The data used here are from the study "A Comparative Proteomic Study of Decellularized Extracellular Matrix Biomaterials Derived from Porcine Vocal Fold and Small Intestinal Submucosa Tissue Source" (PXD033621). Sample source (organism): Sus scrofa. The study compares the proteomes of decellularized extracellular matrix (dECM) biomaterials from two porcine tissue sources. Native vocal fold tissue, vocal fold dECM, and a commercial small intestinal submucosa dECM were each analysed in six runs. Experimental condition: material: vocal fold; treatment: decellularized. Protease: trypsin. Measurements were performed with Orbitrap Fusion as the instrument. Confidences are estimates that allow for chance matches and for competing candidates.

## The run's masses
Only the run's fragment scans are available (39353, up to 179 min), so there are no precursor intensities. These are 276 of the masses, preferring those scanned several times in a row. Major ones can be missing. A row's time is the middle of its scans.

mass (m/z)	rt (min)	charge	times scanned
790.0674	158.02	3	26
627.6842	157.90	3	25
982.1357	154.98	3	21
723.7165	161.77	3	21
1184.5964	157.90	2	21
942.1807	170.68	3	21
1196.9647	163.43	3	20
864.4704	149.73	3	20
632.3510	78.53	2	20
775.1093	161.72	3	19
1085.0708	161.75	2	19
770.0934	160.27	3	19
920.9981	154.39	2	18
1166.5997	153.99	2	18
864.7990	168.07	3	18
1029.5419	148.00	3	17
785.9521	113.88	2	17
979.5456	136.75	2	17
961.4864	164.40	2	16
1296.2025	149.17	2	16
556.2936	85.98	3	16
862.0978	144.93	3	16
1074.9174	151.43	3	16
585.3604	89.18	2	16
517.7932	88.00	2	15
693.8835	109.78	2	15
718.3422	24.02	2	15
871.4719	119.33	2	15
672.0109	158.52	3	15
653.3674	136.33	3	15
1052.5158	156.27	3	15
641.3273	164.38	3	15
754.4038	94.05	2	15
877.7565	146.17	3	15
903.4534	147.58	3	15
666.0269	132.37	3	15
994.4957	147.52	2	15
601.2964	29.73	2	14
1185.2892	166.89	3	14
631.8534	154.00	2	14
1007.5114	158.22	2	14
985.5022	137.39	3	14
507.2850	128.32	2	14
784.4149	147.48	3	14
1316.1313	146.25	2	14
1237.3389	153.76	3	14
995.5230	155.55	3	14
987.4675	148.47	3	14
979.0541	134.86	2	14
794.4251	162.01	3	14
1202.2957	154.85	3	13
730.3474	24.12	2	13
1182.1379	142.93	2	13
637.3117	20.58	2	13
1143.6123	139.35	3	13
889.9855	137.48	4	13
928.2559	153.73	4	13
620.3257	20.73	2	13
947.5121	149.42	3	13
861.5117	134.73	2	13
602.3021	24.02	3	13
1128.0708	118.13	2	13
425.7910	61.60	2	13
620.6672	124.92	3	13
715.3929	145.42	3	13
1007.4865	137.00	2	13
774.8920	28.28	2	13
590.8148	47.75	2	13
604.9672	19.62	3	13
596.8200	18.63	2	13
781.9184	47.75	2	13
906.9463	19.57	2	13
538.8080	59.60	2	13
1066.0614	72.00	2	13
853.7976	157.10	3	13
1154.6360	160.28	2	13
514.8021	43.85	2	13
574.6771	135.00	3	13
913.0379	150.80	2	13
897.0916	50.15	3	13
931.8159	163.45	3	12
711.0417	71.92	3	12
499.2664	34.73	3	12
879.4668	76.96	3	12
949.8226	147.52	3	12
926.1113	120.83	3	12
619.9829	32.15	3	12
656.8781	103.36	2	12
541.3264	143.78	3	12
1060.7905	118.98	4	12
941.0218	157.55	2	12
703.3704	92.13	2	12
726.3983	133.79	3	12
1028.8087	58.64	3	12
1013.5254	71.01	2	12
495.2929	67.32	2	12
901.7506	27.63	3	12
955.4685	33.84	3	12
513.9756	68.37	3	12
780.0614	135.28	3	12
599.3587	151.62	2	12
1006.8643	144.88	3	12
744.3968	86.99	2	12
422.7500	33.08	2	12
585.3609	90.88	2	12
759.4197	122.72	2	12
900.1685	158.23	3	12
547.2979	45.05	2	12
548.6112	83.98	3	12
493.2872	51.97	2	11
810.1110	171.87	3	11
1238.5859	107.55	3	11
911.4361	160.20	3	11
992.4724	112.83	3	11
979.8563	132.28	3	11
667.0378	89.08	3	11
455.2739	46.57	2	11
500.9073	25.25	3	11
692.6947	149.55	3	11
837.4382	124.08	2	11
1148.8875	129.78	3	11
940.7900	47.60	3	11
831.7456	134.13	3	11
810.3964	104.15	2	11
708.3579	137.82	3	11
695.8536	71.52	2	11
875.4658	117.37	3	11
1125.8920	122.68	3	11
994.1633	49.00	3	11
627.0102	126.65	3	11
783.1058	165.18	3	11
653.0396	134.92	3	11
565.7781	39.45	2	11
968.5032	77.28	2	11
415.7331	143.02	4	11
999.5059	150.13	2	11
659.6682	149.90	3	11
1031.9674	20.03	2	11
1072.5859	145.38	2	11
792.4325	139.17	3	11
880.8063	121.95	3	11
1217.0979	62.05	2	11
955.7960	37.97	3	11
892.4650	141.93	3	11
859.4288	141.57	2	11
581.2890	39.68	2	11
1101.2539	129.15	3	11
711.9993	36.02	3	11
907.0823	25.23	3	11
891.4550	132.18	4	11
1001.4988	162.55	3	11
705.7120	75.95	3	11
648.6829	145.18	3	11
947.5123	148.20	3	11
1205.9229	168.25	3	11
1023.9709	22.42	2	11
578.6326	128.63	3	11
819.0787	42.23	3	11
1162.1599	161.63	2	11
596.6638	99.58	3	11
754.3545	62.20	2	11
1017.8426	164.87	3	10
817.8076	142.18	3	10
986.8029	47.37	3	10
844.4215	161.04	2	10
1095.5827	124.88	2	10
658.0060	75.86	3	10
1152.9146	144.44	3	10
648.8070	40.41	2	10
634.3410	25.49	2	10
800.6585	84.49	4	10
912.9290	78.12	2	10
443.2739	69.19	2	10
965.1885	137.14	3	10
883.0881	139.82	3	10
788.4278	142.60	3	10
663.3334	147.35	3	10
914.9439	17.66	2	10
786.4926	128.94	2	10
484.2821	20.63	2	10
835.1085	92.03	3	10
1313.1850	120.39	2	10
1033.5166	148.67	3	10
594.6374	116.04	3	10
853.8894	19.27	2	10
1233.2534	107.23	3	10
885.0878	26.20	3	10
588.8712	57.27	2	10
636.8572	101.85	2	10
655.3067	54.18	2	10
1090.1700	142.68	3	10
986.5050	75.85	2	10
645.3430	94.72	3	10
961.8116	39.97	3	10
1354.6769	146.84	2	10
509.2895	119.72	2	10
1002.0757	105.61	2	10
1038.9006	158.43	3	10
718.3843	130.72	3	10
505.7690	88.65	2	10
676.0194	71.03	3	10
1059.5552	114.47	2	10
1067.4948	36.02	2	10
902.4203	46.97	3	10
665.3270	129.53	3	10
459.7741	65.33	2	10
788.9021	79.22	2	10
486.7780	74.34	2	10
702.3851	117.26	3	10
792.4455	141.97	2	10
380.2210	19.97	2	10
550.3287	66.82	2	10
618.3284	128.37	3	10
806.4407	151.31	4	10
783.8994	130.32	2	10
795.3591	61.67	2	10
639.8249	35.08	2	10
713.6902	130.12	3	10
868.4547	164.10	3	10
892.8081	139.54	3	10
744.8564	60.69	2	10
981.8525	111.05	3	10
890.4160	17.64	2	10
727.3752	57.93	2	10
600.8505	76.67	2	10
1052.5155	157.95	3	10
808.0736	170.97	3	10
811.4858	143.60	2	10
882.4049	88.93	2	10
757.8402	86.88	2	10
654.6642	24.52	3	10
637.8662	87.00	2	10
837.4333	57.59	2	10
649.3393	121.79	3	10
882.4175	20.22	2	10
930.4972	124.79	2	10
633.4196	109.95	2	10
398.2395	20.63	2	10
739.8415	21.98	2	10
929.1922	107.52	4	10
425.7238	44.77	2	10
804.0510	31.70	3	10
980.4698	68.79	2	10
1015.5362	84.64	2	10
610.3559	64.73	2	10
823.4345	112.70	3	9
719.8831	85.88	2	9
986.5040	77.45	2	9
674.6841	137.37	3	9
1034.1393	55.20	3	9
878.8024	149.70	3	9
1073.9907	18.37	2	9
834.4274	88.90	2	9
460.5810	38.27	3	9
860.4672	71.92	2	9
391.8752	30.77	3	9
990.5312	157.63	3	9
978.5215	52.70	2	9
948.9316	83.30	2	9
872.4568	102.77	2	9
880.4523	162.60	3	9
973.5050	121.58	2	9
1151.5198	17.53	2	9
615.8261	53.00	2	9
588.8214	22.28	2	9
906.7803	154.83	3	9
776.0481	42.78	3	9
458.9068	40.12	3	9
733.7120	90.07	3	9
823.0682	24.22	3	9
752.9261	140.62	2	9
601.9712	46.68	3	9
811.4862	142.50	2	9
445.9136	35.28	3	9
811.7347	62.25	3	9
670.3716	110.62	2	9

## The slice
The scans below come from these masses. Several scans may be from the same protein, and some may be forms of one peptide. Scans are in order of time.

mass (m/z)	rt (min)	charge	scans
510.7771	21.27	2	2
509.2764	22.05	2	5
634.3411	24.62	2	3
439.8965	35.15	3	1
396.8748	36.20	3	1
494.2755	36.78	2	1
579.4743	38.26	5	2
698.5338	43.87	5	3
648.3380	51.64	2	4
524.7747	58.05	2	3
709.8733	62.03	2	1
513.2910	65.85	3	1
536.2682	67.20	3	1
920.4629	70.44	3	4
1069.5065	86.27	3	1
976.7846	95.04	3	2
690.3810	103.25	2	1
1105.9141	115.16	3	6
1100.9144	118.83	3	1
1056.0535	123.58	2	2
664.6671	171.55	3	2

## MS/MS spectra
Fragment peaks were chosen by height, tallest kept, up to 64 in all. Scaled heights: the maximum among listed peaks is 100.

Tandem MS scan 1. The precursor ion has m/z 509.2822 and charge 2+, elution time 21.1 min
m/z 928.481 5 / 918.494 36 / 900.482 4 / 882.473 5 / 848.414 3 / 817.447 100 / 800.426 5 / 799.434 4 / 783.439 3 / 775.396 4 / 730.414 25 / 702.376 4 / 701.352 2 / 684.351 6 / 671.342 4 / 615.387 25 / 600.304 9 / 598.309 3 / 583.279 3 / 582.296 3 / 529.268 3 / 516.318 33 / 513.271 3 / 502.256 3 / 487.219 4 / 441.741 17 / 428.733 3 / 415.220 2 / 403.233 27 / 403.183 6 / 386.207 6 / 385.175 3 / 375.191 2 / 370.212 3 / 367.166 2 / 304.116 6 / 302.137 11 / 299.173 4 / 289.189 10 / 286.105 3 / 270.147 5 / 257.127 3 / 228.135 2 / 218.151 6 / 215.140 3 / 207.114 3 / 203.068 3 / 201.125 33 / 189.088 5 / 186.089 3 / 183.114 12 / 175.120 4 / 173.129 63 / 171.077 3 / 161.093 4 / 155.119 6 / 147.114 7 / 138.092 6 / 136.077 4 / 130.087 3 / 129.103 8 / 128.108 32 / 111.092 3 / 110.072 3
Proposed sequence: VTSDVINAAK
Match confidence: near certain
Protein: D-3-phosphoglycerate dehydrogenase (PHGDH, A5GFY8)
Matched peaks: y(1)-H2O at 129.103 | y(1)-NH3 at 130.087 | y(1) at 147.114 | int. TS-CO at 161.093 | int. TS-H2O at 171.077 | a(2) at 173.129 | b(2)-H2O at 183.114 | int. NA at 186.089 | int. TS at 189.088 | b(2) at 201.125 | int. SD at 203.068 | y(2) at 218.151 | int. IN at 228.135 | int. NAA at 257.127 | b(3)-H2O at 270.147 | int. TSD-H2O at 286.105 | y(3) at 289.189 | int. INA at 299.173 | int. SDV at 302.137 | int. TSD at 304.116 | int. INAA at 370.212 | a(4) at 375.191 | b(4)-H2O at 385.175 | y(4)-NH3 at 386.207 | b(4) at 403.183 | y(4) at 403.233 | int. SDVI at 415.220 | b(5) at 502.256 | y(5) at 516.318 | y(6) at 615.387 | y(7) at 730.414 | y(8)-H2O at 799.434 | b(8) at 800.426 | y(8) at 817.447 | y(9)-H2O at 900.482 | y(9) at 918.494

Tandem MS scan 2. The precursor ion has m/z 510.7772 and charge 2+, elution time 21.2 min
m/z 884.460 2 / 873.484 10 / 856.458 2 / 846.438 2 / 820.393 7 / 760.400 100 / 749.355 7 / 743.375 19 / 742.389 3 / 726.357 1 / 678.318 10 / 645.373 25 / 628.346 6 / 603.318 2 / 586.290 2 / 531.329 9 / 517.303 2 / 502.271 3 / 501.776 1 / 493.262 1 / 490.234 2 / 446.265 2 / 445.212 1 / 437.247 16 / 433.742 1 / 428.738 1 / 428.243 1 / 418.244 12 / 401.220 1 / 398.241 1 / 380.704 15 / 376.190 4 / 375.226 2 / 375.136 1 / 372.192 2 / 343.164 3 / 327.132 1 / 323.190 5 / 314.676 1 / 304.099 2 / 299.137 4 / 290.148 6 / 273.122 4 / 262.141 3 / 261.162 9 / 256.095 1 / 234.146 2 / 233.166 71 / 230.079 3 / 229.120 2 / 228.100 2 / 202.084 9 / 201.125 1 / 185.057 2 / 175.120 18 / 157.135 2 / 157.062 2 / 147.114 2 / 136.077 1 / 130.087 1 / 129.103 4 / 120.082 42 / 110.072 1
Proposed sequence: FIDNLKDR
Match confidence: near certain
Protein: Collagen alpha-1(VI) chain (A0A480QX91)
Matched peaks: imm(F) at 120.082 | y(1) at 175.120 | int. ID-CO at 201.125 | int. DN-CO at 202.084 | int. ID at 229.120 | int. DN at 230.079 | a(2) at 233.166 | b(2) at 261.162 | y(2)-NH3 at 273.122 | y(2) at 290.148 | y(5)-NH3^2 at 314.676 | y(5)^2 at 323.190 | int. IDN at 343.164 | y(6)-NH3^2 at 372.192 | b(3) at 376.190 | y(6)^2 at 380.704 | y(3)-NH3 at 401.220 | y(3) at 418.244 | y(7)-H2O^2 at 428.243 | y(7)-NH3^2 at 428.738 | y(7)^2 at 437.247 | b(4) at 490.234 | p-H2O^2 at 501.776 | p-NH3^2 at 502.271 | y(4) at 531.329 | b(5)-NH3 at 586.290 | b(5) at 603.318 | y(5)-NH3 at 628.346 | y(5) at 645.373 | y(6)-H2O at 742.389 | y(6)-NH3 at 743.375 | y(6) at 760.400 | b(7) at 846.438 | y(7)-NH3 at 856.458 | y(7) at 873.484

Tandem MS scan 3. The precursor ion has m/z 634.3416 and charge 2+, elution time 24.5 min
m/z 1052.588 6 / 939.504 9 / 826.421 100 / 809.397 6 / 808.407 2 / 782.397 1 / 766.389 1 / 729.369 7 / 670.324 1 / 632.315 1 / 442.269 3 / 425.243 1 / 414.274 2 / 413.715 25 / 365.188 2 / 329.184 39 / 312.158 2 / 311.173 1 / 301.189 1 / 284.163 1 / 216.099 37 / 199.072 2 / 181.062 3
Proposed sequence: SQLLPPTQNNR
Match confidence: near certain
Protein: Collagen alpha-1(VI) chain (A0A480QX91)
Matched peaks: b(2)-NH3 at 199.072 | b(2) at 216.099 | a(3) at 301.189 | b(3)-H2O at 311.173 | b(3)-NH3 at 312.158 | b(3) at 329.184 | y(6)^2 at 365.188 | y(7)^2 at 413.715 | a(4) at 414.274 | b(4)-NH3 at 425.243 | b(4) at 442.269 | y(5) at 632.315 | y(6) at 729.369 | y(7)-H2O at 808.407 | y(7)-NH3 at 809.397 | y(7) at 826.421 | y(8) at 939.504 | y(9) at 1052.588

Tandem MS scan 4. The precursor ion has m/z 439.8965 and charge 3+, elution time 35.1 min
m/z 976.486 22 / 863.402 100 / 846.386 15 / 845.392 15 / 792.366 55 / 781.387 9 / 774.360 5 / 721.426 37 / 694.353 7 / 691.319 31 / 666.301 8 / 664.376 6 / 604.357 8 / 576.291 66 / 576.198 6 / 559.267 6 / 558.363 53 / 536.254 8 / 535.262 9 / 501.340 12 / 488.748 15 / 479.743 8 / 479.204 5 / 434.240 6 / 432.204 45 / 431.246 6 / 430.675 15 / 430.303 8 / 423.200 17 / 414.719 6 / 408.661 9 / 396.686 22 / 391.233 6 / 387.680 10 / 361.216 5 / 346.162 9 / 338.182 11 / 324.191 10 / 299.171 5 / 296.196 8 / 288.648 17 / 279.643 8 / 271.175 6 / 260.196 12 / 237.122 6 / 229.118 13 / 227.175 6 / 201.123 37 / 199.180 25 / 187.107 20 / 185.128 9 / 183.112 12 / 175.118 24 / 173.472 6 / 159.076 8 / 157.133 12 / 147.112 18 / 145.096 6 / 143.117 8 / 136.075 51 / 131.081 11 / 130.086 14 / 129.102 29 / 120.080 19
Proposed sequence: [Formyl]-LSIIATDHTYR
Match confidence: toss-up
Alternatives: LS[Formyl]IIATDHTYR (long shot)
Same sequence; the site is what is uncertain.
Protein: Collagen alpha-1(VI) chain (A0A480QX91), if the peptide is right
Matched peaks (best match): imm(Y) at 136.075 | int. IA-CO at 157.133 | y(1) at 175.118 | int. IA at 185.128 | int. II-CO at 199.180 | a(2) at 201.123 | int. II at 227.175 | b(2) at 229.118 | y(4)-H2O^2 at 279.643 | y(4)^2 at 288.648 | b(3)-H2O at 324.191 | y(2) at 338.182 | y(5)^2 at 346.162 | y(6)-H2O^2 at 387.680 | y(6)^2 at 396.686 | y(7)-H2O^2 at 423.200 | y(7)^2 at 432.204 | y(8)-H2O^2 at 479.743 | y(8)^2 at 488.748 | y(4)-NH3 at 559.267 | y(4) at 576.291 | y(5) at 691.319 | y(6)-H2O at 774.360 | y(6) at 792.366 | y(7)-H2O at 845.392 | y(7) at 863.402 | y(8) at 976.486

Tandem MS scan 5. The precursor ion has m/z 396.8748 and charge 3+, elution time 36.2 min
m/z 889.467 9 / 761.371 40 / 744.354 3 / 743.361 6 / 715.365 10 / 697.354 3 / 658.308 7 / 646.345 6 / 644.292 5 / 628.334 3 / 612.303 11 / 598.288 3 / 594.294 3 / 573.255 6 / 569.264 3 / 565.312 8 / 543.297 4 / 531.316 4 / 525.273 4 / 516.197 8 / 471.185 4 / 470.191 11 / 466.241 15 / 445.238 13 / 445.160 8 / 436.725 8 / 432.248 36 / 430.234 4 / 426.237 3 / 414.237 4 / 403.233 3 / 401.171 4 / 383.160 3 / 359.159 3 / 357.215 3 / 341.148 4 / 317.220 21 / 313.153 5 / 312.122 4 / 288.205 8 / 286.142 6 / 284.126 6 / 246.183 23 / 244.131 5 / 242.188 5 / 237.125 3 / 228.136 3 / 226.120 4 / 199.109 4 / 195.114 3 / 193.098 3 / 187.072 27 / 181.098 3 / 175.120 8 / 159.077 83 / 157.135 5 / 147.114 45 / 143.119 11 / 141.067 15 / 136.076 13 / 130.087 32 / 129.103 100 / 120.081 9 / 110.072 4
Proposed sequence: DALKDS[Formyl]VDAVK
Match confidence: very likely
Protein: Collagen alpha-1(VI) chain (A0A480QX91)
Matched peaks: y(1)-H2O at 129.103 | y(1)-NH3 at 130.087 | y(1) at 147.114 | a(2) at 159.077 | b(2) at 187.072 | int. LK at 242.188 | int. KD at 244.131 | y(2) at 246.183 | int. VDA at 286.142 | y(3) at 317.220 | int. KDS[Formyl]-H2O at 341.148 | int. LKD at 357.215 | int. KDS[Formyl] at 359.159 | int. S[Formyl]VDA at 401.171 | y(4)-H2O at 414.237 | y(4) at 432.248 | y(8)-NH3^2 at 436.725 | int. DS[Formyl]VD at 445.160 | y(8)^2 at 445.238 | b(5)-H2O at 525.273 | y(5) at 531.316 | y(6)-H2O at 628.334 | y(6) at 646.345 | b(6) at 658.308 | y(7)-H2O at 743.361 | y(7) at 761.371 | y(8) at 889.467

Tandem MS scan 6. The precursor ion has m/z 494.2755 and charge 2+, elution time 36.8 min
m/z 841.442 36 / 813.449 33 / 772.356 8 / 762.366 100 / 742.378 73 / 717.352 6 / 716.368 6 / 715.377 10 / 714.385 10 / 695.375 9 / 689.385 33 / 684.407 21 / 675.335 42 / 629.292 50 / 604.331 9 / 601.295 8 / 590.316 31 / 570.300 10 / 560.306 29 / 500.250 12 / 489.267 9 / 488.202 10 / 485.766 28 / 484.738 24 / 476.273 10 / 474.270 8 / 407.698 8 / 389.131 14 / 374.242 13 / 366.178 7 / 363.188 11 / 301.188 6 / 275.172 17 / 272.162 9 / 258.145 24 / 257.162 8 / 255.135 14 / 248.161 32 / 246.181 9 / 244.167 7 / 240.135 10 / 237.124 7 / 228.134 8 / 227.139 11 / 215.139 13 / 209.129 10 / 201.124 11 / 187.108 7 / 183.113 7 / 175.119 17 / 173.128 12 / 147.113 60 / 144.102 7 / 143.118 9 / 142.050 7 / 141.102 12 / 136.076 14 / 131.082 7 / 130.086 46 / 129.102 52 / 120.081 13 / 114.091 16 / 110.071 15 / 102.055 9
Proposed sequence: [Formyl]-LSRDELVK
Match confidence: toss-up
Alternatives: LS[Formyl]RDELVK (long shot)
Same sequence; the site is what is uncertain.
Protein: Collagen alpha-1(VI) chain (A0A480QX91), if the peptide is right
Matched peaks (best match): imm(E) at 102.055 | a(1) at 114.091 | y(1)-H2O at 129.102 | y(1)-NH3 at 130.086 | y(1) at 147.113 | a(2) at 201.124 | y(2) at 246.181 | p-NH3^2 at 485.766 | b(4) at 500.250 | a(5) at 601.295 | b(5) at 629.292 | a(6) at 714.385 | b(6) at 742.378 | a(7) at 813.449 | b(7) at 841.442

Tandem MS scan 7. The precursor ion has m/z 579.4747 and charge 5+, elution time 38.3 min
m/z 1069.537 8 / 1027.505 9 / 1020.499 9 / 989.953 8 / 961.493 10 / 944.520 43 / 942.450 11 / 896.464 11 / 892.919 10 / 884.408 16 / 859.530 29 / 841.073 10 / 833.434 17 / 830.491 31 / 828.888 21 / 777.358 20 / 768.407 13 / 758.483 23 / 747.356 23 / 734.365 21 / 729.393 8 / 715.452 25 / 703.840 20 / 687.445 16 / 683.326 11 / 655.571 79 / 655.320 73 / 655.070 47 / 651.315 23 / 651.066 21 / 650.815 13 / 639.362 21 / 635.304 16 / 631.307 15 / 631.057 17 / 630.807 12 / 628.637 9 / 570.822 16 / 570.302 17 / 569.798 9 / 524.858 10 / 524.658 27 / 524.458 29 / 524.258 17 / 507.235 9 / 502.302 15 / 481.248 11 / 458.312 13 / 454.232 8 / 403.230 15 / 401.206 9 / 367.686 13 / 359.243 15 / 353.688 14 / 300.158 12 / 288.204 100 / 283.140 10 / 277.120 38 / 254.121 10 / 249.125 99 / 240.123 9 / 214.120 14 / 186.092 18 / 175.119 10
Proposed sequence: FEPGQSHAGVVQYSHNQMQEHVDLR
Match confidence: near certain
Protein: Collagen alpha-1(VI) chain (A0A480QX91)
Matched peaks: y(1) at 175.119 | a(2) at 249.125 | b(2) at 277.120 | int. PGQ at 283.140 | y(2) at 288.204 | y(3) at 403.230 | y(4) at 502.302 | int. PGQSH at 507.235 | y(23)^5 at 524.258 | y(23)^5 isotope at 524.458 | y(23)^5 2nd isotope at 524.658 | y(23)^5 3rd isotope at 524.858 | y(15)^3 at 628.637 | y(10)^2 at 635.304 | y(5) at 639.362 | y(11)^2 at 703.840 | y(12)^2 at 747.356 | y(6) at 768.407 | y(13)^2 at 828.888 | y(14)-NH3^2 at 884.408 | y(14)^2 at 892.919 | y(7) at 896.464 | y(15)^2 at 942.450 | y(17)^2 at 1020.499 | y(8) at 1027.505

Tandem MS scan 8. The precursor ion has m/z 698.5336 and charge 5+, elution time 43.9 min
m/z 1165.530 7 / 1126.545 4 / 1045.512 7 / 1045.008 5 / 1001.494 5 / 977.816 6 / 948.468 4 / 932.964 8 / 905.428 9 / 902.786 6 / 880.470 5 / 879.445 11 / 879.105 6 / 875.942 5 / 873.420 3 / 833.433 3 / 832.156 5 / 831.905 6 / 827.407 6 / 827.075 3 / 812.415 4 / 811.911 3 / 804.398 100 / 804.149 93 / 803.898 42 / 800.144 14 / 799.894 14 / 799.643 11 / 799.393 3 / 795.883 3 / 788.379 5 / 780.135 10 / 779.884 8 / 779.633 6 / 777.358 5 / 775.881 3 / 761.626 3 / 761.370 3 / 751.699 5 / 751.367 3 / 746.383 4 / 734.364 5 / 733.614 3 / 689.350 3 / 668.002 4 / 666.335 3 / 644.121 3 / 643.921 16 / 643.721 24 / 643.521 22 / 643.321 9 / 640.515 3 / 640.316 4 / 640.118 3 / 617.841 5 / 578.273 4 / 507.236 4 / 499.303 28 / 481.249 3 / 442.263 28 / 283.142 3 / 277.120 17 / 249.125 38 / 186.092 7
Against scan 7, this peptide measures about 595.29 Da heavier. Recurring here: that scan's b(2). Shifted by that mass, divided by the ion's charge: that scan's y(10)^2 to 932.964 (y(15)^2 here), y(11)^2 to 1001.494 (y(16)^2 here), y(12)^2 to 1045.008 (y(17)^2 here), y(13)^2 to 1126.545 (y(18)^2 here), y(15)^3 to 827.075 (y(20)^3 here).
Proposed sequence: FEPGQSHAGVVQYSHNQMQEHVDLRDPNIR
Match confidence: near certain
Protein: Collagen alpha-1(VI) chain (A0A480QX91)
Matched peaks: a(2) at 249.125 | b(2) at 277.120 | int. PGQ at 283.142 | y(7)^2 at 442.263 | y(4) at 499.303 | int. PGQSH at 507.236 | int. PGQSHA at 578.273 | y(10)^2 at 617.841 | y(28)^5 at 643.321 | y(28)^5 isotope at 643.521 | y(28)^5 2nd isotope at 643.721 | y(28)^5 3rd isotope at 643.921 | y(16)^3 at 668.002 | y(18)^3 at 751.367 | y(18)^3 isotope at 751.699 | y(13)^2 at 811.911 | y(13)^2 isotope at 812.415 | y(20)^3 at 827.075 | y(20)^3 isotope at 827.407 | y(14)^2 at 875.942 | y(22)^3 at 879.105 | y(22)^3 isotope at 879.445 | y(23)^3 at 902.786 | y(15)^2 at 932.964 | y(24)^3 at 948.468 | y(16)^2 at 1001.494 | y(17)^2 at 1045.008 | y(17)^2 isotope at 1045.512 | y(18)^2 at 1126.545

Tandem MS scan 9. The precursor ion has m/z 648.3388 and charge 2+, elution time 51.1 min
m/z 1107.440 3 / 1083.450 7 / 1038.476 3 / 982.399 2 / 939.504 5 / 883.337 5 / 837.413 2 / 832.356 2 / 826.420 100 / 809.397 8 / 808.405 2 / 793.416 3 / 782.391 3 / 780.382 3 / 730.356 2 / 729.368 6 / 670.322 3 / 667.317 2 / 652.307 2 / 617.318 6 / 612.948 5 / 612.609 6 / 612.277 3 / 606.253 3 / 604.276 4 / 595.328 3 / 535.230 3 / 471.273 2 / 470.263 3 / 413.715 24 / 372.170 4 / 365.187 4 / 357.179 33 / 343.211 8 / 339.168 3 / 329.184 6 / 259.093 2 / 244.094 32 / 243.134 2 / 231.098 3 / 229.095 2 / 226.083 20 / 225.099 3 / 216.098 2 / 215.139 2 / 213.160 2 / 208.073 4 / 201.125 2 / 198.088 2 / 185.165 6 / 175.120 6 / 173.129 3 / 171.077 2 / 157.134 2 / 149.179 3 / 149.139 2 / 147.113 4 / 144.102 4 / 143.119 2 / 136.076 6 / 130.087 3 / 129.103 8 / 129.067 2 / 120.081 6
Compared with scan 3, the neutral mass is about 27.99 Da heavier. Recurring here: that scan's y(6), y(6)^2, y(7), y(7)^2 and y(8). Moved by the same mass: that scan's b(2) to 244.094, b(3) to 357.179, b(4) to 470.263.
Proposed sequence: [Formyl]-SQLLPPTQNNR
Match confidence: likely
Alternatives: S[Formyl]QLLPPTQNNR (long shot)
Same sequence; the site is what is uncertain.
Protein: Collagen alpha-1(VI) chain (A0A480QX91)
Matched peaks (best match): y(1) at 175.120 | a(2) at 216.098 | b(2)-H2O at 226.083 | int. NN at 229.095 | b(2) at 244.094 | a(3) at 329.184 | b(3)-H2O at 339.168 | b(3) at 357.179 | y(6)^2 at 365.187 | y(7)^2 at 413.715 | b(4) at 470.263 | int. PPTQNN at 652.307 | y(6) at 729.368 | y(7)-H2O at 808.405 | y(7)-NH3 at 809.397 | y(7) at 826.420 | y(8) at 939.504

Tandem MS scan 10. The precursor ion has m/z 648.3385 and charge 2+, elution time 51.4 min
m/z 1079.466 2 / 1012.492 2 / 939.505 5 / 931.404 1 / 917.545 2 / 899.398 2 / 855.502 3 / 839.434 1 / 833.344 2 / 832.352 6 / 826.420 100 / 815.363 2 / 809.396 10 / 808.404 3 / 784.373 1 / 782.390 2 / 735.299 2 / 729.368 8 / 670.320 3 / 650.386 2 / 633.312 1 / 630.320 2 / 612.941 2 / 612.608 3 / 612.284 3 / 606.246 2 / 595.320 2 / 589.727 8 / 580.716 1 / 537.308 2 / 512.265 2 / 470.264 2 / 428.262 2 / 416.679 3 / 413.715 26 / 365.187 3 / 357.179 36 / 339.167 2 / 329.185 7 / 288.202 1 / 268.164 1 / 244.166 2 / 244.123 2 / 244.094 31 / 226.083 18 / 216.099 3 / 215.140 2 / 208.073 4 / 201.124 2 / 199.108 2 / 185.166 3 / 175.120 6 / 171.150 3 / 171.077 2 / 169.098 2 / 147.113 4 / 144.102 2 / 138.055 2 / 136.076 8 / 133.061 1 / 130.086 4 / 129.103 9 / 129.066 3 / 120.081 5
Relative to scan 3, this peptide measures about 27.99 Da heavier. The peaks in common include that scan's y(6), y(6)^2, y(7), y(7)^2 and y(8). Moved by the same mass: that scan's b(2) to 244.094, b(3) to 357.179, b(4) to 470.264.
Proposed sequence: [Formyl]-SQLLPPTQNNR
Match confidence: very likely
Protein: Collagen alpha-1(VI) chain (A0A480QX91)
Matched peaks: y(1) at 175.120 | int. PT at 199.108 | a(2) at 216.099 | b(2)-H2O at 226.083 | b(2) at 244.094 | a(3) at 329.185 | b(3)-H2O at 339.167 | b(3) at 357.179 | y(6)^2 at 365.187 | y(7)^2 at 413.715 | b(4) at 470.264 | y(6) at 729.368 | y(7)-H2O at 808.404 | y(7)-NH3 at 809.396 | y(7) at 826.420 | y(8) at 939.505

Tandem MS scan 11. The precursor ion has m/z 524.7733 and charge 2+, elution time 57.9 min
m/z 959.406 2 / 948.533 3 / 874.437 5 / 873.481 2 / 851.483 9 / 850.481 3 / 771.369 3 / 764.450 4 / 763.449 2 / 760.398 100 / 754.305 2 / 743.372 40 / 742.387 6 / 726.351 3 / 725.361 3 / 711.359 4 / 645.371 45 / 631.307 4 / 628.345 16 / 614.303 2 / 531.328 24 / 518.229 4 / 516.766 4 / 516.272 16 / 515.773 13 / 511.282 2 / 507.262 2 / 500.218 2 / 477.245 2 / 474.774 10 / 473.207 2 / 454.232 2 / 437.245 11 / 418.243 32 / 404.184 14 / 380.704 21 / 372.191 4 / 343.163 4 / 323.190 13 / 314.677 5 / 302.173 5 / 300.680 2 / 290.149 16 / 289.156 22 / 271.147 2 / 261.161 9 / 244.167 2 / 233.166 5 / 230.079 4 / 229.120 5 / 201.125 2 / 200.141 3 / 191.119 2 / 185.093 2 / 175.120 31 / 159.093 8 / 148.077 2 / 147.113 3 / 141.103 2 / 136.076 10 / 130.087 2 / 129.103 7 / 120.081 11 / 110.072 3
Compared with scan 2, this peptide measures about 27.99 Da heavier. Shared peaks include that scan's y(3), y(4), y(5), y(5)^2, y(6), y(6)^2, y(7) and y(7)^2. Moved by the same mass: that scan's b(2) to 289.156, b(3) to 404.184, b(4) to 518.229, b(5) to 631.307, b(7) to 874.437.
Proposed sequence: [Formyl]-FIDNLKDR
Match confidence: very likely
Protein: Collagen alpha-1(VI) chain (A0A480QX91)
Matched peaks: imm(F) at 120.081 | a(1) at 148.077 | y(1) at 175.120 | int. ID-CO at 201.125 | int. ID at 229.120 | int. DN at 230.079 | a(2) at 261.161 | b(2)-H2O at 271.147 | b(2) at 289.156 | y(2) at 290.149 | y(5)-NH3^2 at 314.677 | y(5)^2 at 323.190 | int. IDN at 343.163 | y(6)-NH3^2 at 372.191 | y(6)^2 at 380.704 | b(3) at 404.184 | y(3) at 418.243 | y(7)^2 at 437.245 | b(4)-H2O at 500.218 | p-H2O^2 at 515.773 | p-H2O^2 isotope at 516.272 | b(4) at 518.229 | y(4) at 531.328 | y(5)-NH3 at 628.345 | b(5) at 631.307 | y(5) at 645.371 | b(6)-NH3 at 742.387 | y(6)-NH3 at 743.372 | y(6) at 760.398 | y(7) at 873.481 | b(7) at 874.437

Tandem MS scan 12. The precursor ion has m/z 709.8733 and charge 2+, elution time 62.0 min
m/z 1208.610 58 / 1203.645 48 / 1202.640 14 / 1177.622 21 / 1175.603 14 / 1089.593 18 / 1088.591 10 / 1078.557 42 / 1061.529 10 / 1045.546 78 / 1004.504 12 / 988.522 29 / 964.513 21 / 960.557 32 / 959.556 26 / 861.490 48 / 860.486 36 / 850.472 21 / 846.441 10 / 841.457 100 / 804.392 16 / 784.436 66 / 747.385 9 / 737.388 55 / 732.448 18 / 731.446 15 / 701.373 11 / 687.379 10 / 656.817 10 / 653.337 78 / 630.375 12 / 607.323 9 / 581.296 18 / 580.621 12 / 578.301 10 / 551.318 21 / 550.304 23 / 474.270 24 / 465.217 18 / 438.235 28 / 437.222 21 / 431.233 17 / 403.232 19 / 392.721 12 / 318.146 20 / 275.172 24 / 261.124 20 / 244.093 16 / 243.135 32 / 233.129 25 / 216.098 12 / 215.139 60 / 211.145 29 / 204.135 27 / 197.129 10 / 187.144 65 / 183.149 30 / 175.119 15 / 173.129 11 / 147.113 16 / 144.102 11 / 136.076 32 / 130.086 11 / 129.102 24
Proposed sequence: LPYGFGPGGVAGAAGK
Match confidence: near certain
Protein: Elastin (A0A480N1Y7)
Matched peaks: y(1)-H2O at 129.102 | y(1)-NH3 at 130.086 | imm(Y) at 136.076 | y(1) at 147.113 | a(2) at 183.149 | y(2) at 204.135 | b(2) at 211.145 | int. PY-CO at 233.129 | int. PY at 261.124 | y(3) at 275.172 | int. PYG at 318.146 | y(10)^2 at 392.721 | y(5) at 403.232 | b(4) at 431.233 | int. PYGF at 465.217 | y(6) at 474.270 | a(5) at 550.304 | b(5) at 578.301 | y(15)^2 at 653.337 | y(9) at 687.379 | p-NH3^2 at 701.373 | y(10) at 784.436 | y(11) at 841.457 | y(12) at 988.522 | y(13) at 1045.546 | y(14) at 1208.610
Likely interfering peptide: TINEVETQILTR [z=2] - y(1) at 175.119 | b(2) at 215.139 | y(6) at 731.446 | y(7) at 860.486 | y(8) at 959.556 | y(10) at 1202.640

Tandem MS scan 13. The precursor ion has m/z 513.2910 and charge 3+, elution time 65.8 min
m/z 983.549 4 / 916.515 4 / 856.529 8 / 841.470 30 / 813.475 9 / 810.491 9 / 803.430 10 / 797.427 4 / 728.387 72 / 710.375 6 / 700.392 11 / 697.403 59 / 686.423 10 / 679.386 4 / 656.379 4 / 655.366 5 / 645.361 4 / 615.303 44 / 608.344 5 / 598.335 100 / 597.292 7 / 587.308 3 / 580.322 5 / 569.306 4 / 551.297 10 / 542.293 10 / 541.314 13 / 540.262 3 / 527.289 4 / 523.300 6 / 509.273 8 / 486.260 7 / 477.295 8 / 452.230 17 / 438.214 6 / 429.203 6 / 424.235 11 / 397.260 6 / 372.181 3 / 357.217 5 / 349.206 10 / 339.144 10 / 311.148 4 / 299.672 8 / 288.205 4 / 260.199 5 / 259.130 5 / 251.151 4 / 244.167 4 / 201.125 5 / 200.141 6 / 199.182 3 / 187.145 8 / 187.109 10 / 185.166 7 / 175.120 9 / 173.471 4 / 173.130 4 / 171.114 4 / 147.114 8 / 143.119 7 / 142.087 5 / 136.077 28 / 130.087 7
Proposed sequence: K[Carboxymethyl]GLEELLVGGSHLK
Match confidence: likely
Protein: Collagen alpha-1(VI) chain (A0A480QX91), if the peptide is right
Matched peaks: y(1)-NH3 at 130.087 | int. GL-CO at 143.119 | y(1) at 147.114 | int. GL at 171.114 | int. HL at 251.151 | y(2) at 260.199 | y(6)^2 at 299.672 | int. GGSH at 339.144 | y(7)^2 at 349.206 | b(3) at 357.217 | int. LEE at 372.181 | y(3) at 397.260 | int. GLEE at 429.203 | b(4) at 486.260 | y(5)-H2O at 523.300 | y(5) at 541.314 | y(6)-H2O at 580.322 | a(5) at 587.308 | b(5)-H2O at 597.292 | y(6) at 598.335 | b(5) at 615.303 | y(7) at 697.403 | a(6) at 700.392 | b(6)-H2O at 710.375 | b(6) at 728.387 | y(8) at 810.491 | a(7) at 813.475 | b(7) at 841.470

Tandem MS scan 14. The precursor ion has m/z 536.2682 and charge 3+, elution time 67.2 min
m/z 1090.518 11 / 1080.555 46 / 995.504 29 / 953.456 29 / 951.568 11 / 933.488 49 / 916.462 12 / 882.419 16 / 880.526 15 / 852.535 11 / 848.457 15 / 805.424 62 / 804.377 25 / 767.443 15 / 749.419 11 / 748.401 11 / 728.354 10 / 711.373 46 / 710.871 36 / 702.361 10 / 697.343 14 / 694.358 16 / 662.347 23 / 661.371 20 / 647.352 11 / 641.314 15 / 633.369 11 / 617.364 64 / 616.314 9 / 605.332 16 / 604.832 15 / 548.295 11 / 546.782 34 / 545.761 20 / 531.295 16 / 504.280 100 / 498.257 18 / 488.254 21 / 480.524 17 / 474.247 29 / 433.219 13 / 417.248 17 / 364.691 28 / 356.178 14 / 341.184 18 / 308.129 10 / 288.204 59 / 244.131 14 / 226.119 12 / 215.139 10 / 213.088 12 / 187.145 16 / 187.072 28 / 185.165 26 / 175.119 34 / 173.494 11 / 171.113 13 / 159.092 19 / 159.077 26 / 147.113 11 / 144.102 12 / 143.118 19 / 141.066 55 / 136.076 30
Proposed sequence: ADPDKFQGMISELR
Match confidence: near certain
Protein: Thrombospondin-like N-terminal domain-containing protein (A0A8D1IZY7)
Matched peaks: a(2) at 159.077 | y(1) at 175.119 | b(2) at 187.072 | int. DP at 213.088 | y(4)-NH3^2 at 244.131 | y(2) at 288.204 | int. PDK at 341.184 | y(3) at 417.248 | y(12)^3 at 474.247 | int. PDKF at 488.254 | y(4) at 504.280 | y(10)^2 at 604.832 | y(10)^2 isotope at 605.332 | int. PDKFQ at 616.314 | y(5) at 617.364 | y(11)^2 at 662.347 | y(12)-NH3^2 at 702.361 | y(12)^2 at 710.871 | y(12)^2 isotope at 711.373 | y(6) at 748.401 | y(7) at 805.424 | y(8)-NH3 at 916.462 | y(8) at 933.488 | y(9) at 1080.555

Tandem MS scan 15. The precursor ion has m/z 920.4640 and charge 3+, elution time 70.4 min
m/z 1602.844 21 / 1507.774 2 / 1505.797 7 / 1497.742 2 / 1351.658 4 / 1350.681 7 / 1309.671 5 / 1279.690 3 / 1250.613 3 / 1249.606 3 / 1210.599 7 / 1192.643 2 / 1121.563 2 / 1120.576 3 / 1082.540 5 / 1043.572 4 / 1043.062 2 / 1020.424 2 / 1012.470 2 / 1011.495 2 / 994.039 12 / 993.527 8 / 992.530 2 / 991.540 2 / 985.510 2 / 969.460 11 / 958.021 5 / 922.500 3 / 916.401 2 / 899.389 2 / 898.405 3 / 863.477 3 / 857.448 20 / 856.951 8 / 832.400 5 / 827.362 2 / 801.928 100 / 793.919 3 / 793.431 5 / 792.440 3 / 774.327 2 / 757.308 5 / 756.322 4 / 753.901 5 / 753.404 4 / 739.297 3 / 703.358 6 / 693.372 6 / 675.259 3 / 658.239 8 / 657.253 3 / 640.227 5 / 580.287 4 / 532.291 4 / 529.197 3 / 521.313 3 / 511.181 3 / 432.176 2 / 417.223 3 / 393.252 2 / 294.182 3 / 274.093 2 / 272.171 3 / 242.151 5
Proposed sequence: GTGTDNEVAALQPPVVQLHEGNPYPR
Match confidence: near certain
Protein: Thrombospondin-like N-terminal domain-containing protein (A0A8D1IZY7)
Matched peaks: int. LQ at 242.151 | y(2) at 272.171 | int. PPV at 294.182 | int. PPVV at 393.252 | b(5) at 432.176 | int. PPVVQ at 521.313 | b(6)-NH3 at 529.197 | y(4) at 532.291 | b(7)-H2O at 657.253 | b(7)-NH3 at 658.239 | b(7) at 675.259 | y(6) at 703.358 | y(13)^2 at 753.404 | y(13)^2 isotope at 753.901 | b(8)-H2O at 756.322 | b(8)-NH3 at 757.308 | b(8) at 774.327 | y(14)^2 at 801.928 | b(9)-H2O at 827.362 | y(7) at 832.400 | y(15)-H2O^2 at 856.951 | y(15)-NH3^2 at 857.448 | b(10)-H2O at 898.405 | b(10)-NH3 at 899.389 | b(10) at 916.401 | y(16)^2 at 922.500 | y(17)^2 at 958.021 | y(8) at 969.460 | y(18)^2 at 993.527 | b(11)-H2O at 1011.495 | b(11)-NH3 at 1012.470 | y(19)^2 at 1043.062 | y(19)^2 isotope at 1043.572 | y(9) at 1082.540 | y(10) at 1210.599 | y(11) at 1309.671 | b(14) at 1351.658 | y(13) at 1505.797 | y(14) at 1602.844

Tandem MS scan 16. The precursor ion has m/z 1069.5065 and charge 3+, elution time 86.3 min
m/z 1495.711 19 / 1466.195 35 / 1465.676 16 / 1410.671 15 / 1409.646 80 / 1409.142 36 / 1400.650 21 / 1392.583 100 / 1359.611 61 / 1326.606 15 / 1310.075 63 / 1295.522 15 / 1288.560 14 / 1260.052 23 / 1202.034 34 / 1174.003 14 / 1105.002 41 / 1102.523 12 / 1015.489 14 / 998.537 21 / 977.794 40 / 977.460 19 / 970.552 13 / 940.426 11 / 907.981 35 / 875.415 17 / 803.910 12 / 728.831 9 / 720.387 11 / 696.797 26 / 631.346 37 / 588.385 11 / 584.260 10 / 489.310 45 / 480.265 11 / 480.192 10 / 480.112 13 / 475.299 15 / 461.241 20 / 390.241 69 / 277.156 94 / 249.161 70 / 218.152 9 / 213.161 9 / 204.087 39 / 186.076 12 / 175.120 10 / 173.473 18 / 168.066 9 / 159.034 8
Proposed sequence: unknown

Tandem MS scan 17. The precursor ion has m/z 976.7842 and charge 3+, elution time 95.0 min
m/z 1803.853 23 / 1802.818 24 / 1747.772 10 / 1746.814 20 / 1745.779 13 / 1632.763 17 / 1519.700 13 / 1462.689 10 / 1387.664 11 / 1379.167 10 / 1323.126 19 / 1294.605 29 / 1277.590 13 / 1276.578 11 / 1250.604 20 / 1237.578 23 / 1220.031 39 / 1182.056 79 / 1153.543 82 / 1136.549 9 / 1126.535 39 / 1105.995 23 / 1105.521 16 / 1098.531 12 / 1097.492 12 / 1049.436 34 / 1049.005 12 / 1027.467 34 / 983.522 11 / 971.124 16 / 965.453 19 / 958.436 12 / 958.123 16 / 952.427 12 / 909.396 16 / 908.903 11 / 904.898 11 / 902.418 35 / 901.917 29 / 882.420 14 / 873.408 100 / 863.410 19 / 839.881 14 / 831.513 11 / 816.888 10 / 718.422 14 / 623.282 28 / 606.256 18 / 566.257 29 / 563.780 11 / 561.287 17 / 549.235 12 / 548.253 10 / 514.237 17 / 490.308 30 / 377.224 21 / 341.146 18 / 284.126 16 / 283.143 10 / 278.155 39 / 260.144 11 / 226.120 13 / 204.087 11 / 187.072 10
Proposed sequence: GPEGPQGPP[Oxidation]GHVGP[Oxidation]P[Oxidation]GPDEC[Carboxymethyl]EILDIVMK
Match confidence: likely
Protein: Collagen alpha-1(VI) chain (A0A480QX91), if the peptide is right
Matched peaks: int. EG at 187.072 | int. PQ at 226.120 | y(2)-H2O at 260.144 | y(2) at 278.155 | int. GPQ at 283.143 | b(3) at 284.126 | b(4) at 341.146 | y(3) at 377.224 | y(4) at 490.308 | b(11)^2 at 514.237 | b(6)-H2O at 548.253 | b(6)-NH3 at 549.235 | y(9)^2 at 561.287 | b(6) at 566.257 | b(7)-NH3 at 606.256 | b(7) at 623.282 | y(6) at 718.422 | y(14)^2 at 816.888 | y(7) at 831.513 | b(18)^2 at 839.881 | y(15)^2 at 873.408 | y(25)^3 at 882.420 | y(16)^2 at 901.917 | y(16)^2 isotope at 902.418 | p-NH3^3 at 971.124 | b(11) at 1027.467 | b(21)^2 at 1049.436 | b(12) at 1126.535 | y(21)^2 at 1153.543 | y(22)^2 at 1182.056 | b(24)^2 at 1220.031 | y(23)-NH3^2 at 1237.578 | y(10) at 1250.604 | b(25)^2 at 1276.578 | y(24)^2 at 1294.605 | y(25)^2 at 1323.126 | y(12) at 1462.689 | y(13) at 1519.700 | y(14) at 1632.763 | y(16) at 1802.818

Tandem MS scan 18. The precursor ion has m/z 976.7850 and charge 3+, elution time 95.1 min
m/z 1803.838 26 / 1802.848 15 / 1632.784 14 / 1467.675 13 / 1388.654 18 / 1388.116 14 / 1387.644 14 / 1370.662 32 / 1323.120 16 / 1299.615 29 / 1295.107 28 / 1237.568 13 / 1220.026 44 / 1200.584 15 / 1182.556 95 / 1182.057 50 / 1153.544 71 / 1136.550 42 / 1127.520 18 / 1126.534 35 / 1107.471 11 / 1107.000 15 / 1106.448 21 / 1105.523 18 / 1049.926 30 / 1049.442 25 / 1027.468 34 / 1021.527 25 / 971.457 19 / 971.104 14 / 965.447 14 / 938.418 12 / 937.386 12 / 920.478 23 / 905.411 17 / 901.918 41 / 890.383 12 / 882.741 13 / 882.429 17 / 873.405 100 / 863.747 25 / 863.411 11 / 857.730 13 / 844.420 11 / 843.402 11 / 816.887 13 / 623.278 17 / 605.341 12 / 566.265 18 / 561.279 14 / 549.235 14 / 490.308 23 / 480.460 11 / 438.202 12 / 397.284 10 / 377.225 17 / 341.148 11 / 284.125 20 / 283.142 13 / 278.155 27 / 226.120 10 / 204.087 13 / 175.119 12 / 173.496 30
Proposed sequence: GPEGPQGPP[Oxidation]GHVGP[Oxidation]P[Oxidation]GPDEC[Carboxymethyl]EILDIVMK
Match confidence: toss-up
Protein: Collagen alpha-1(VI) chain (A0A480QX91), if the peptide is right
Matched peaks: int. PQ at 226.120 | y(2) at 278.155 | int. GPQ at 283.142 | b(3) at 284.125 | b(4) at 341.148 | y(3) at 377.225 | b(5) at 438.202 | y(4) at 490.308 | b(6)-NH3 at 549.235 | y(9)^2 at 561.279 | b(6) at 566.265 | y(5) at 605.341 | b(7) at 623.278 | y(14)^2 at 816.887 | y(15)^2 at 873.405 | y(16)^2 at 901.918 | p-NH3^3 at 971.104 | b(11) at 1027.468 | b(21)^2 at 1049.442 | b(12) at 1126.534 | y(21)^2 at 1153.544 | y(22)^2 at 1182.057 | y(22)^2 isotope at 1182.556 | b(24)^2 at 1220.026 | y(23)-NH3^2 at 1237.568 | y(25)^2 at 1323.120 | y(26)^2 at 1387.644 | y(14) at 1632.784 | y(16) at 1802.848 | y(16) isotope at 1803.838

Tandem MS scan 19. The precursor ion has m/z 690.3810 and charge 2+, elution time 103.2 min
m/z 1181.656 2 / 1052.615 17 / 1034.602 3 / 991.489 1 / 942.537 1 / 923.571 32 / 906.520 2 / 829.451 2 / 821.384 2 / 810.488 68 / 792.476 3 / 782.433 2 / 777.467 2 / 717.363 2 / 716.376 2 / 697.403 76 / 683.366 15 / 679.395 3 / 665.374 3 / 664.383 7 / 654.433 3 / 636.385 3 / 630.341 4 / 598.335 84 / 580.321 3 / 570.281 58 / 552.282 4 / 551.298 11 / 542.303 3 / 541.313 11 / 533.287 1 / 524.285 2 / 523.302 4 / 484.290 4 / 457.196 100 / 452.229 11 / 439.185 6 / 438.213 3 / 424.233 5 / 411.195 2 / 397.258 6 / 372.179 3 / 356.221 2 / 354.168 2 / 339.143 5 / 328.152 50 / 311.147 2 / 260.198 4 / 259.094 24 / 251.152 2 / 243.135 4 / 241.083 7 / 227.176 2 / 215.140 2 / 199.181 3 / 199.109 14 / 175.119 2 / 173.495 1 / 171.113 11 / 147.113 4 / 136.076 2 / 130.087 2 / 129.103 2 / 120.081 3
Proposed sequence: [Formyl]-GLEELLVGGSHLK
Match confidence: very likely
Protein: Collagen alpha-1(VI) chain (A0A480QX91)
Matched peaks: y(1)-H2O at 129.103 | y(1)-NH3 at 130.087 | y(1) at 147.113 | a(2) at 171.113 | b(2) at 199.109 | int. LL-CO at 199.181 | int. LE-CO at 215.140 | int. LL at 227.176 | int. EE-H2O at 241.083 | int. LE at 243.135 | int. HL at 251.152 | int. EE at 259.094 | y(2) at 260.198 | b(3) at 328.152 | int. GGSH at 339.143 | int. LEE-H2O at 354.168 | int. ELL at 356.221 | int. LEE at 372.179 | y(3) at 397.258 | b(4)-H2O at 439.185 | b(4) at 457.196 | y(4) at 484.290 | y(5)-H2O at 523.302 | y(5)-NH3 at 524.285 | y(5) at 541.313 | b(5) at 570.281 | y(6)-H2O at 580.321 | y(6) at 598.335 | y(7)-H2O at 679.395 | b(6) at 683.366 | y(7) at 697.403 | b(7) at 782.433 | y(8)-H2O at 792.476 | y(8) at 810.488 | y(9) at 923.571 | y(10)-H2O at 1034.602 | y(10) at 1052.615 | y(11) at 1181.656

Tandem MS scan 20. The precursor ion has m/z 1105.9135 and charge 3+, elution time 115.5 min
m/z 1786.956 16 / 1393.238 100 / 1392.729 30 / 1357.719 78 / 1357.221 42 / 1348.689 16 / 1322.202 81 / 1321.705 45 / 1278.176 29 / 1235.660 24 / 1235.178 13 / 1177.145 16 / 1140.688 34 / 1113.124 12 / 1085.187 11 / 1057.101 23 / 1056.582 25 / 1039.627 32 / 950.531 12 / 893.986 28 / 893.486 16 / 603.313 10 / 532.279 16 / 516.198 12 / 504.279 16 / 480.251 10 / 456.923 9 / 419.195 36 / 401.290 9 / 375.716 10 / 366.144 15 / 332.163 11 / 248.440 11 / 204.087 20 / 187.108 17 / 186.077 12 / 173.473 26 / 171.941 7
Proposed sequence: DVFGLAASSDQLNVISC[Carboxymethyl]QGLVTP[Oxidation]GRPGISLVK
Match confidence: long shot
Alternatives: DVFGLAASSDQLNVISC[Carboxymethyl]QGLVTPGRP[Oxidation]GISLVK (long shot)
Same sequence; the site is what is uncertain.
Protein: Collagen alpha-1(VI) chain (A0A480QX91), if the peptide is right
Matched peaks (best match): a(2) at 187.108 | b(4) at 419.195 | b(5) at 532.279 | b(6) at 603.313 | y(17)^2 at 893.486 | y(17)^2 isotope at 893.986 | y(10) at 1039.627 | y(20)^2 at 1056.582 | y(21)^2 at 1113.124 | y(11) at 1140.688 | y(22)^2 at 1177.145 | y(24)^2 at 1278.176 | y(25)^2 at 1321.705 | y(25)^2 isotope at 1322.202 | y(26)-NH3^2 at 1348.689 | y(26)^2 at 1357.221 | y(26)^2 isotope at 1357.719 | y(27)^2 at 1392.729

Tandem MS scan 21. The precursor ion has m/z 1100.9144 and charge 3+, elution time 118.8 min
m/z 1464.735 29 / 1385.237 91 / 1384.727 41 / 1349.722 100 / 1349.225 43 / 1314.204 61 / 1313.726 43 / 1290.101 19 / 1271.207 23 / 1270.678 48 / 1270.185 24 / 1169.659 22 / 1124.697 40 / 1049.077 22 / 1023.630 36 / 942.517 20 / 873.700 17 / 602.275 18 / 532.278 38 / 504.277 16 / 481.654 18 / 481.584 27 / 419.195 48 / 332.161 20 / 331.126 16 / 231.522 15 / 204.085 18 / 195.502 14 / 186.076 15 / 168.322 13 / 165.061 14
Proposed sequence: DVFGLAASSDQLNVISC[Carboxymethyl]Q[Deamidated]GLVTPGRPGISLVK
Match confidence: toss-up
Alternatives: DVFGLAASSDQLN[Deamidated]VISC[Carboxymethyl]QGLVTPGRPGISLVK (long shot)
Same sequence; the site is what is uncertain.
Protein: Collagen alpha-1(VI) chain (A0A480QX91), if the peptide is right
Matched peaks (best match): int. SDQ at 331.126 | b(4) at 419.195 | b(5) at 532.278 | y(18)^2 at 942.517 | y(10) at 1023.630 | y(20)^2 at 1049.077 | y(11) at 1124.697 | y(22)^2 at 1169.659 | y(24)^2 at 1270.678 | y(25)^2 at 1314.204 | y(26)^2 at 1349.722 | y(27)^2 at 1385.237

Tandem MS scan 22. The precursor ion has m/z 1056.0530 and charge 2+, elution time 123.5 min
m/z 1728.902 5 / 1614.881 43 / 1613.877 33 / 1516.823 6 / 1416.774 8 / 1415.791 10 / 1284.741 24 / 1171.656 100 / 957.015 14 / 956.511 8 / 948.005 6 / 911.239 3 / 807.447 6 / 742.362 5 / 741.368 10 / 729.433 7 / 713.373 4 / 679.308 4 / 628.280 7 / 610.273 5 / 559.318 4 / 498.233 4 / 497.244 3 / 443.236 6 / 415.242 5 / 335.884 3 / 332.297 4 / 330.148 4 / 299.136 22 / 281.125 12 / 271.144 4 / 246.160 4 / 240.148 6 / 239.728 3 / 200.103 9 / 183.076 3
Proposed sequence: AQPSNPTMLPTMIGLLAEAR
Match confidence: very likely
Protein: D-3-phosphoglycerate dehydrogenase (PHGDH, A5GFY8)
Matched peaks: b(2)-NH3 at 183.076 | b(2) at 200.103 | y(2) at 246.160 | int. PSN-H2O at 281.125 | int. PSN at 299.136 | int. PTM at 330.148 | int. MIGL at 415.242 | int. PTML at 443.236 | b(5) at 498.233 | y(5) at 559.318 | int. PSNPTM at 628.280 | b(7)-NH3 at 679.308 | y(7) at 729.433 | y(15)^2 at 807.447 | y(18)-NH3^2 at 948.005 | y(18)^2 at 956.511 | y(18)^2 isotope at 957.015 | y(11) at 1171.656 | y(12) at 1284.741 | y(13) at 1415.791 | y(14) at 1516.823 | y(15) at 1613.877 | y(15) isotope at 1614.881

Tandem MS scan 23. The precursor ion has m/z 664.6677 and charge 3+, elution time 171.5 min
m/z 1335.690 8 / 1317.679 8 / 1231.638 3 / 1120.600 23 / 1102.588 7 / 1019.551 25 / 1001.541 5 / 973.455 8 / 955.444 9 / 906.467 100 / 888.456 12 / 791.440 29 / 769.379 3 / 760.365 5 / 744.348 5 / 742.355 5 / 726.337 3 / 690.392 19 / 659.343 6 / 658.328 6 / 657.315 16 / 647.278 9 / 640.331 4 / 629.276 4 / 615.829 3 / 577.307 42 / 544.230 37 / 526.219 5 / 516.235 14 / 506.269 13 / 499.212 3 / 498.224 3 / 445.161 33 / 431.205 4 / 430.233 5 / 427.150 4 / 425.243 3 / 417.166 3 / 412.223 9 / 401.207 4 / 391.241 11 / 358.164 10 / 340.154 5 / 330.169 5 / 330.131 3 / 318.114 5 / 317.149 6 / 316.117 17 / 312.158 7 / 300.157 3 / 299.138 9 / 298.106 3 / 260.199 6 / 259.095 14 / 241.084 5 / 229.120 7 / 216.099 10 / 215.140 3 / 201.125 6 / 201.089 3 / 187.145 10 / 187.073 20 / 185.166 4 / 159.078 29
Proposed sequence: DAEEVISQTIDTIADMIK
Match confidence: near certain
Protein: a variant or close relative of Collagen alpha-1(VI) chain (A0A480QX91)
Matched peaks: a(2) at 159.078 | b(2) at 187.073 | int. TI-CO at 187.145 | int. AE at 201.089 | int. IS at 201.125 | int. TI at 215.140 | int. SQ at 216.099 | int. EV at 229.120 | int. EE-H2O at 241.084 | int. EE at 259.095 | y(2) at 260.199 | b(3)-H2O at 298.106 | int. SQT-H2O at 299.138 | int. IAD at 300.157 | int. TID-H2O at 312.158 | b(3) at 316.117 | int. SQT at 317.149 | int. ADM at 318.114 | int. AEE at 330.131 | int. TID at 330.169 | int. EEV-H2O at 340.154 | int. EEV at 358.164 | y(3) at 391.241 | int. DTIA at 401.207 | a(4) at 417.166 | b(4)-H2O at 427.150 | int. ISQT at 430.233 | b(4) at 445.161 | y(4) at 506.269 | a(5) at 516.235 | b(5)-H2O at 526.219 | b(5) at 544.230 | y(5) at 577.307 | y(11)-H2O^2 at 615.829 | b(6) at 657.315 | y(12)-H2O^2 at 659.343 | y(6) at 690.392 | b(7)-H2O at 726.337 | b(7) at 744.348 | y(7) at 791.440 | y(8)-H2O at 888.456 | y(8) at 906.467 | b(9)-H2O at 955.444 | b(9) at 973.455 | y(9)-H2O at 1001.541 | y(9) at 1019.551 | y(10)-H2O at 1102.588 | y(10) at 1120.600 | y(11)-NH3 at 1231.638 | y(12)-H2O at 1317.679 | y(12) at 1335.690

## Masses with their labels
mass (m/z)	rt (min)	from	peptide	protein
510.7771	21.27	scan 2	FIDNLKDR	Collagen alpha-1(VI) chain (A0A480QX91)
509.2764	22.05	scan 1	VTSDVINAAK	PHGDH
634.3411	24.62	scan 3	SQLLPPTQNNR	Collagen alpha-1(VI) chain (A0A480QX91)
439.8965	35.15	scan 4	[Formyl]-LSIIATDHTYR (uncertain)	Collagen alpha-1(VI) chain (A0A480QX91), if the peptide is right
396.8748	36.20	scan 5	DALKDS[Formyl]VDAVK	Collagen alpha-1(VI) chain (A0A480QX91)
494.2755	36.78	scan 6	[Formyl]-LSRDELVK (only a guess)	Collagen alpha-1(VI) chain (A0A480QX91), if the peptide is right
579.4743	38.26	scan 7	FEPGQSHAGVVQYSHNQMQEHVDLR	Collagen alpha-1(VI) chain (A0A480QX91)
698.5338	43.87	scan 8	FEPGQSHAGVVQYSHNQMQEHVDLRDPNIR	Collagen alpha-1(VI) chain (A0A480QX91)
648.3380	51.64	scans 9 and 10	[Formyl]-SQLLPPTQNNR	Collagen alpha-1(VI) chain (A0A480QX91)
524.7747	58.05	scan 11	[Formyl]-FIDNLKDR	Collagen alpha-1(VI) chain (A0A480QX91)
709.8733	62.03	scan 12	LPYGFGPGGVAGAAGK	Elastin (A0A480N1Y7)
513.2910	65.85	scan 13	K[Carboxymethyl]GLEELLVGGSHLK (uncertain)	Collagen alpha-1(VI) chain (A0A480QX91), if the peptide is right
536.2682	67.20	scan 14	ADPDKFQGMISELR	Thrombospondin-like N-terminal domain-containing protein (A0A8D1IZY7)
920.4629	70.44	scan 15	GTGTDNEVAALQPPVVQLHEGNPYPR	Thrombospondin-like N-terminal domain-containing protein (A0A8D1IZY7)
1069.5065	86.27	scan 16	unknown	-
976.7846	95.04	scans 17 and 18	GPEGPQGPP[Oxidation]GHVGP[Oxidation]P[Oxidation]GPDEC[Carboxymethyl]EILDIVMK (uncertain)	Collagen alpha-1(VI) chain (A0A480QX91), if the peptide is right
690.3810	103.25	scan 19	[Formyl]-GLEELLVGGSHLK	Collagen alpha-1(VI) chain (A0A480QX91)
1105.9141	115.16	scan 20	DVFGLAASSDQLNVISC[Carboxymethyl]QGLVTP[Oxidation]GRPGISLVK (only a guess)	Collagen alpha-1(VI) chain (A0A480QX91), if the peptide is right
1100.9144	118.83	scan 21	DVFGLAASSDQLNVISC[Carboxymethyl]Q[Deamidated]GLVTPGRPGISLVK (uncertain)	Collagen alpha-1(VI) chain (A0A480QX91), if the peptide is right
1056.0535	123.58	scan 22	AQPSNPTMLPTMIGLLAEAR	PHGDH
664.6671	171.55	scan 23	DAEEVISQTIDTIADMIK	a variant or close relative of Collagen alpha-1(VI) chain (A0A480QX91)

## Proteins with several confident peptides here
- Scans 1 and 22: 2 peptides of D-3-phosphoglycerate dehydrogenase (PHGDH, A5GFY8). These scans cover residues 59-68 and 470-489 of its 533 residues.
- Scans 2, 3, 5, 7, 8, 9, 10, 11, 19 and 23: 7 peptides of Collagen alpha-1(VI) chain (A0A480QX91) or of its close relatives. Scans 4, 6, 13, 17, 18, 20 and 21 may belong here too.
- Scans 14 and 15: 2 peptides of Thrombospondin-like N-terminal domain-containing protein (A0A8D1IZY7). These scans cover residues 440-453 and 1299-1324 of its 1559 residues.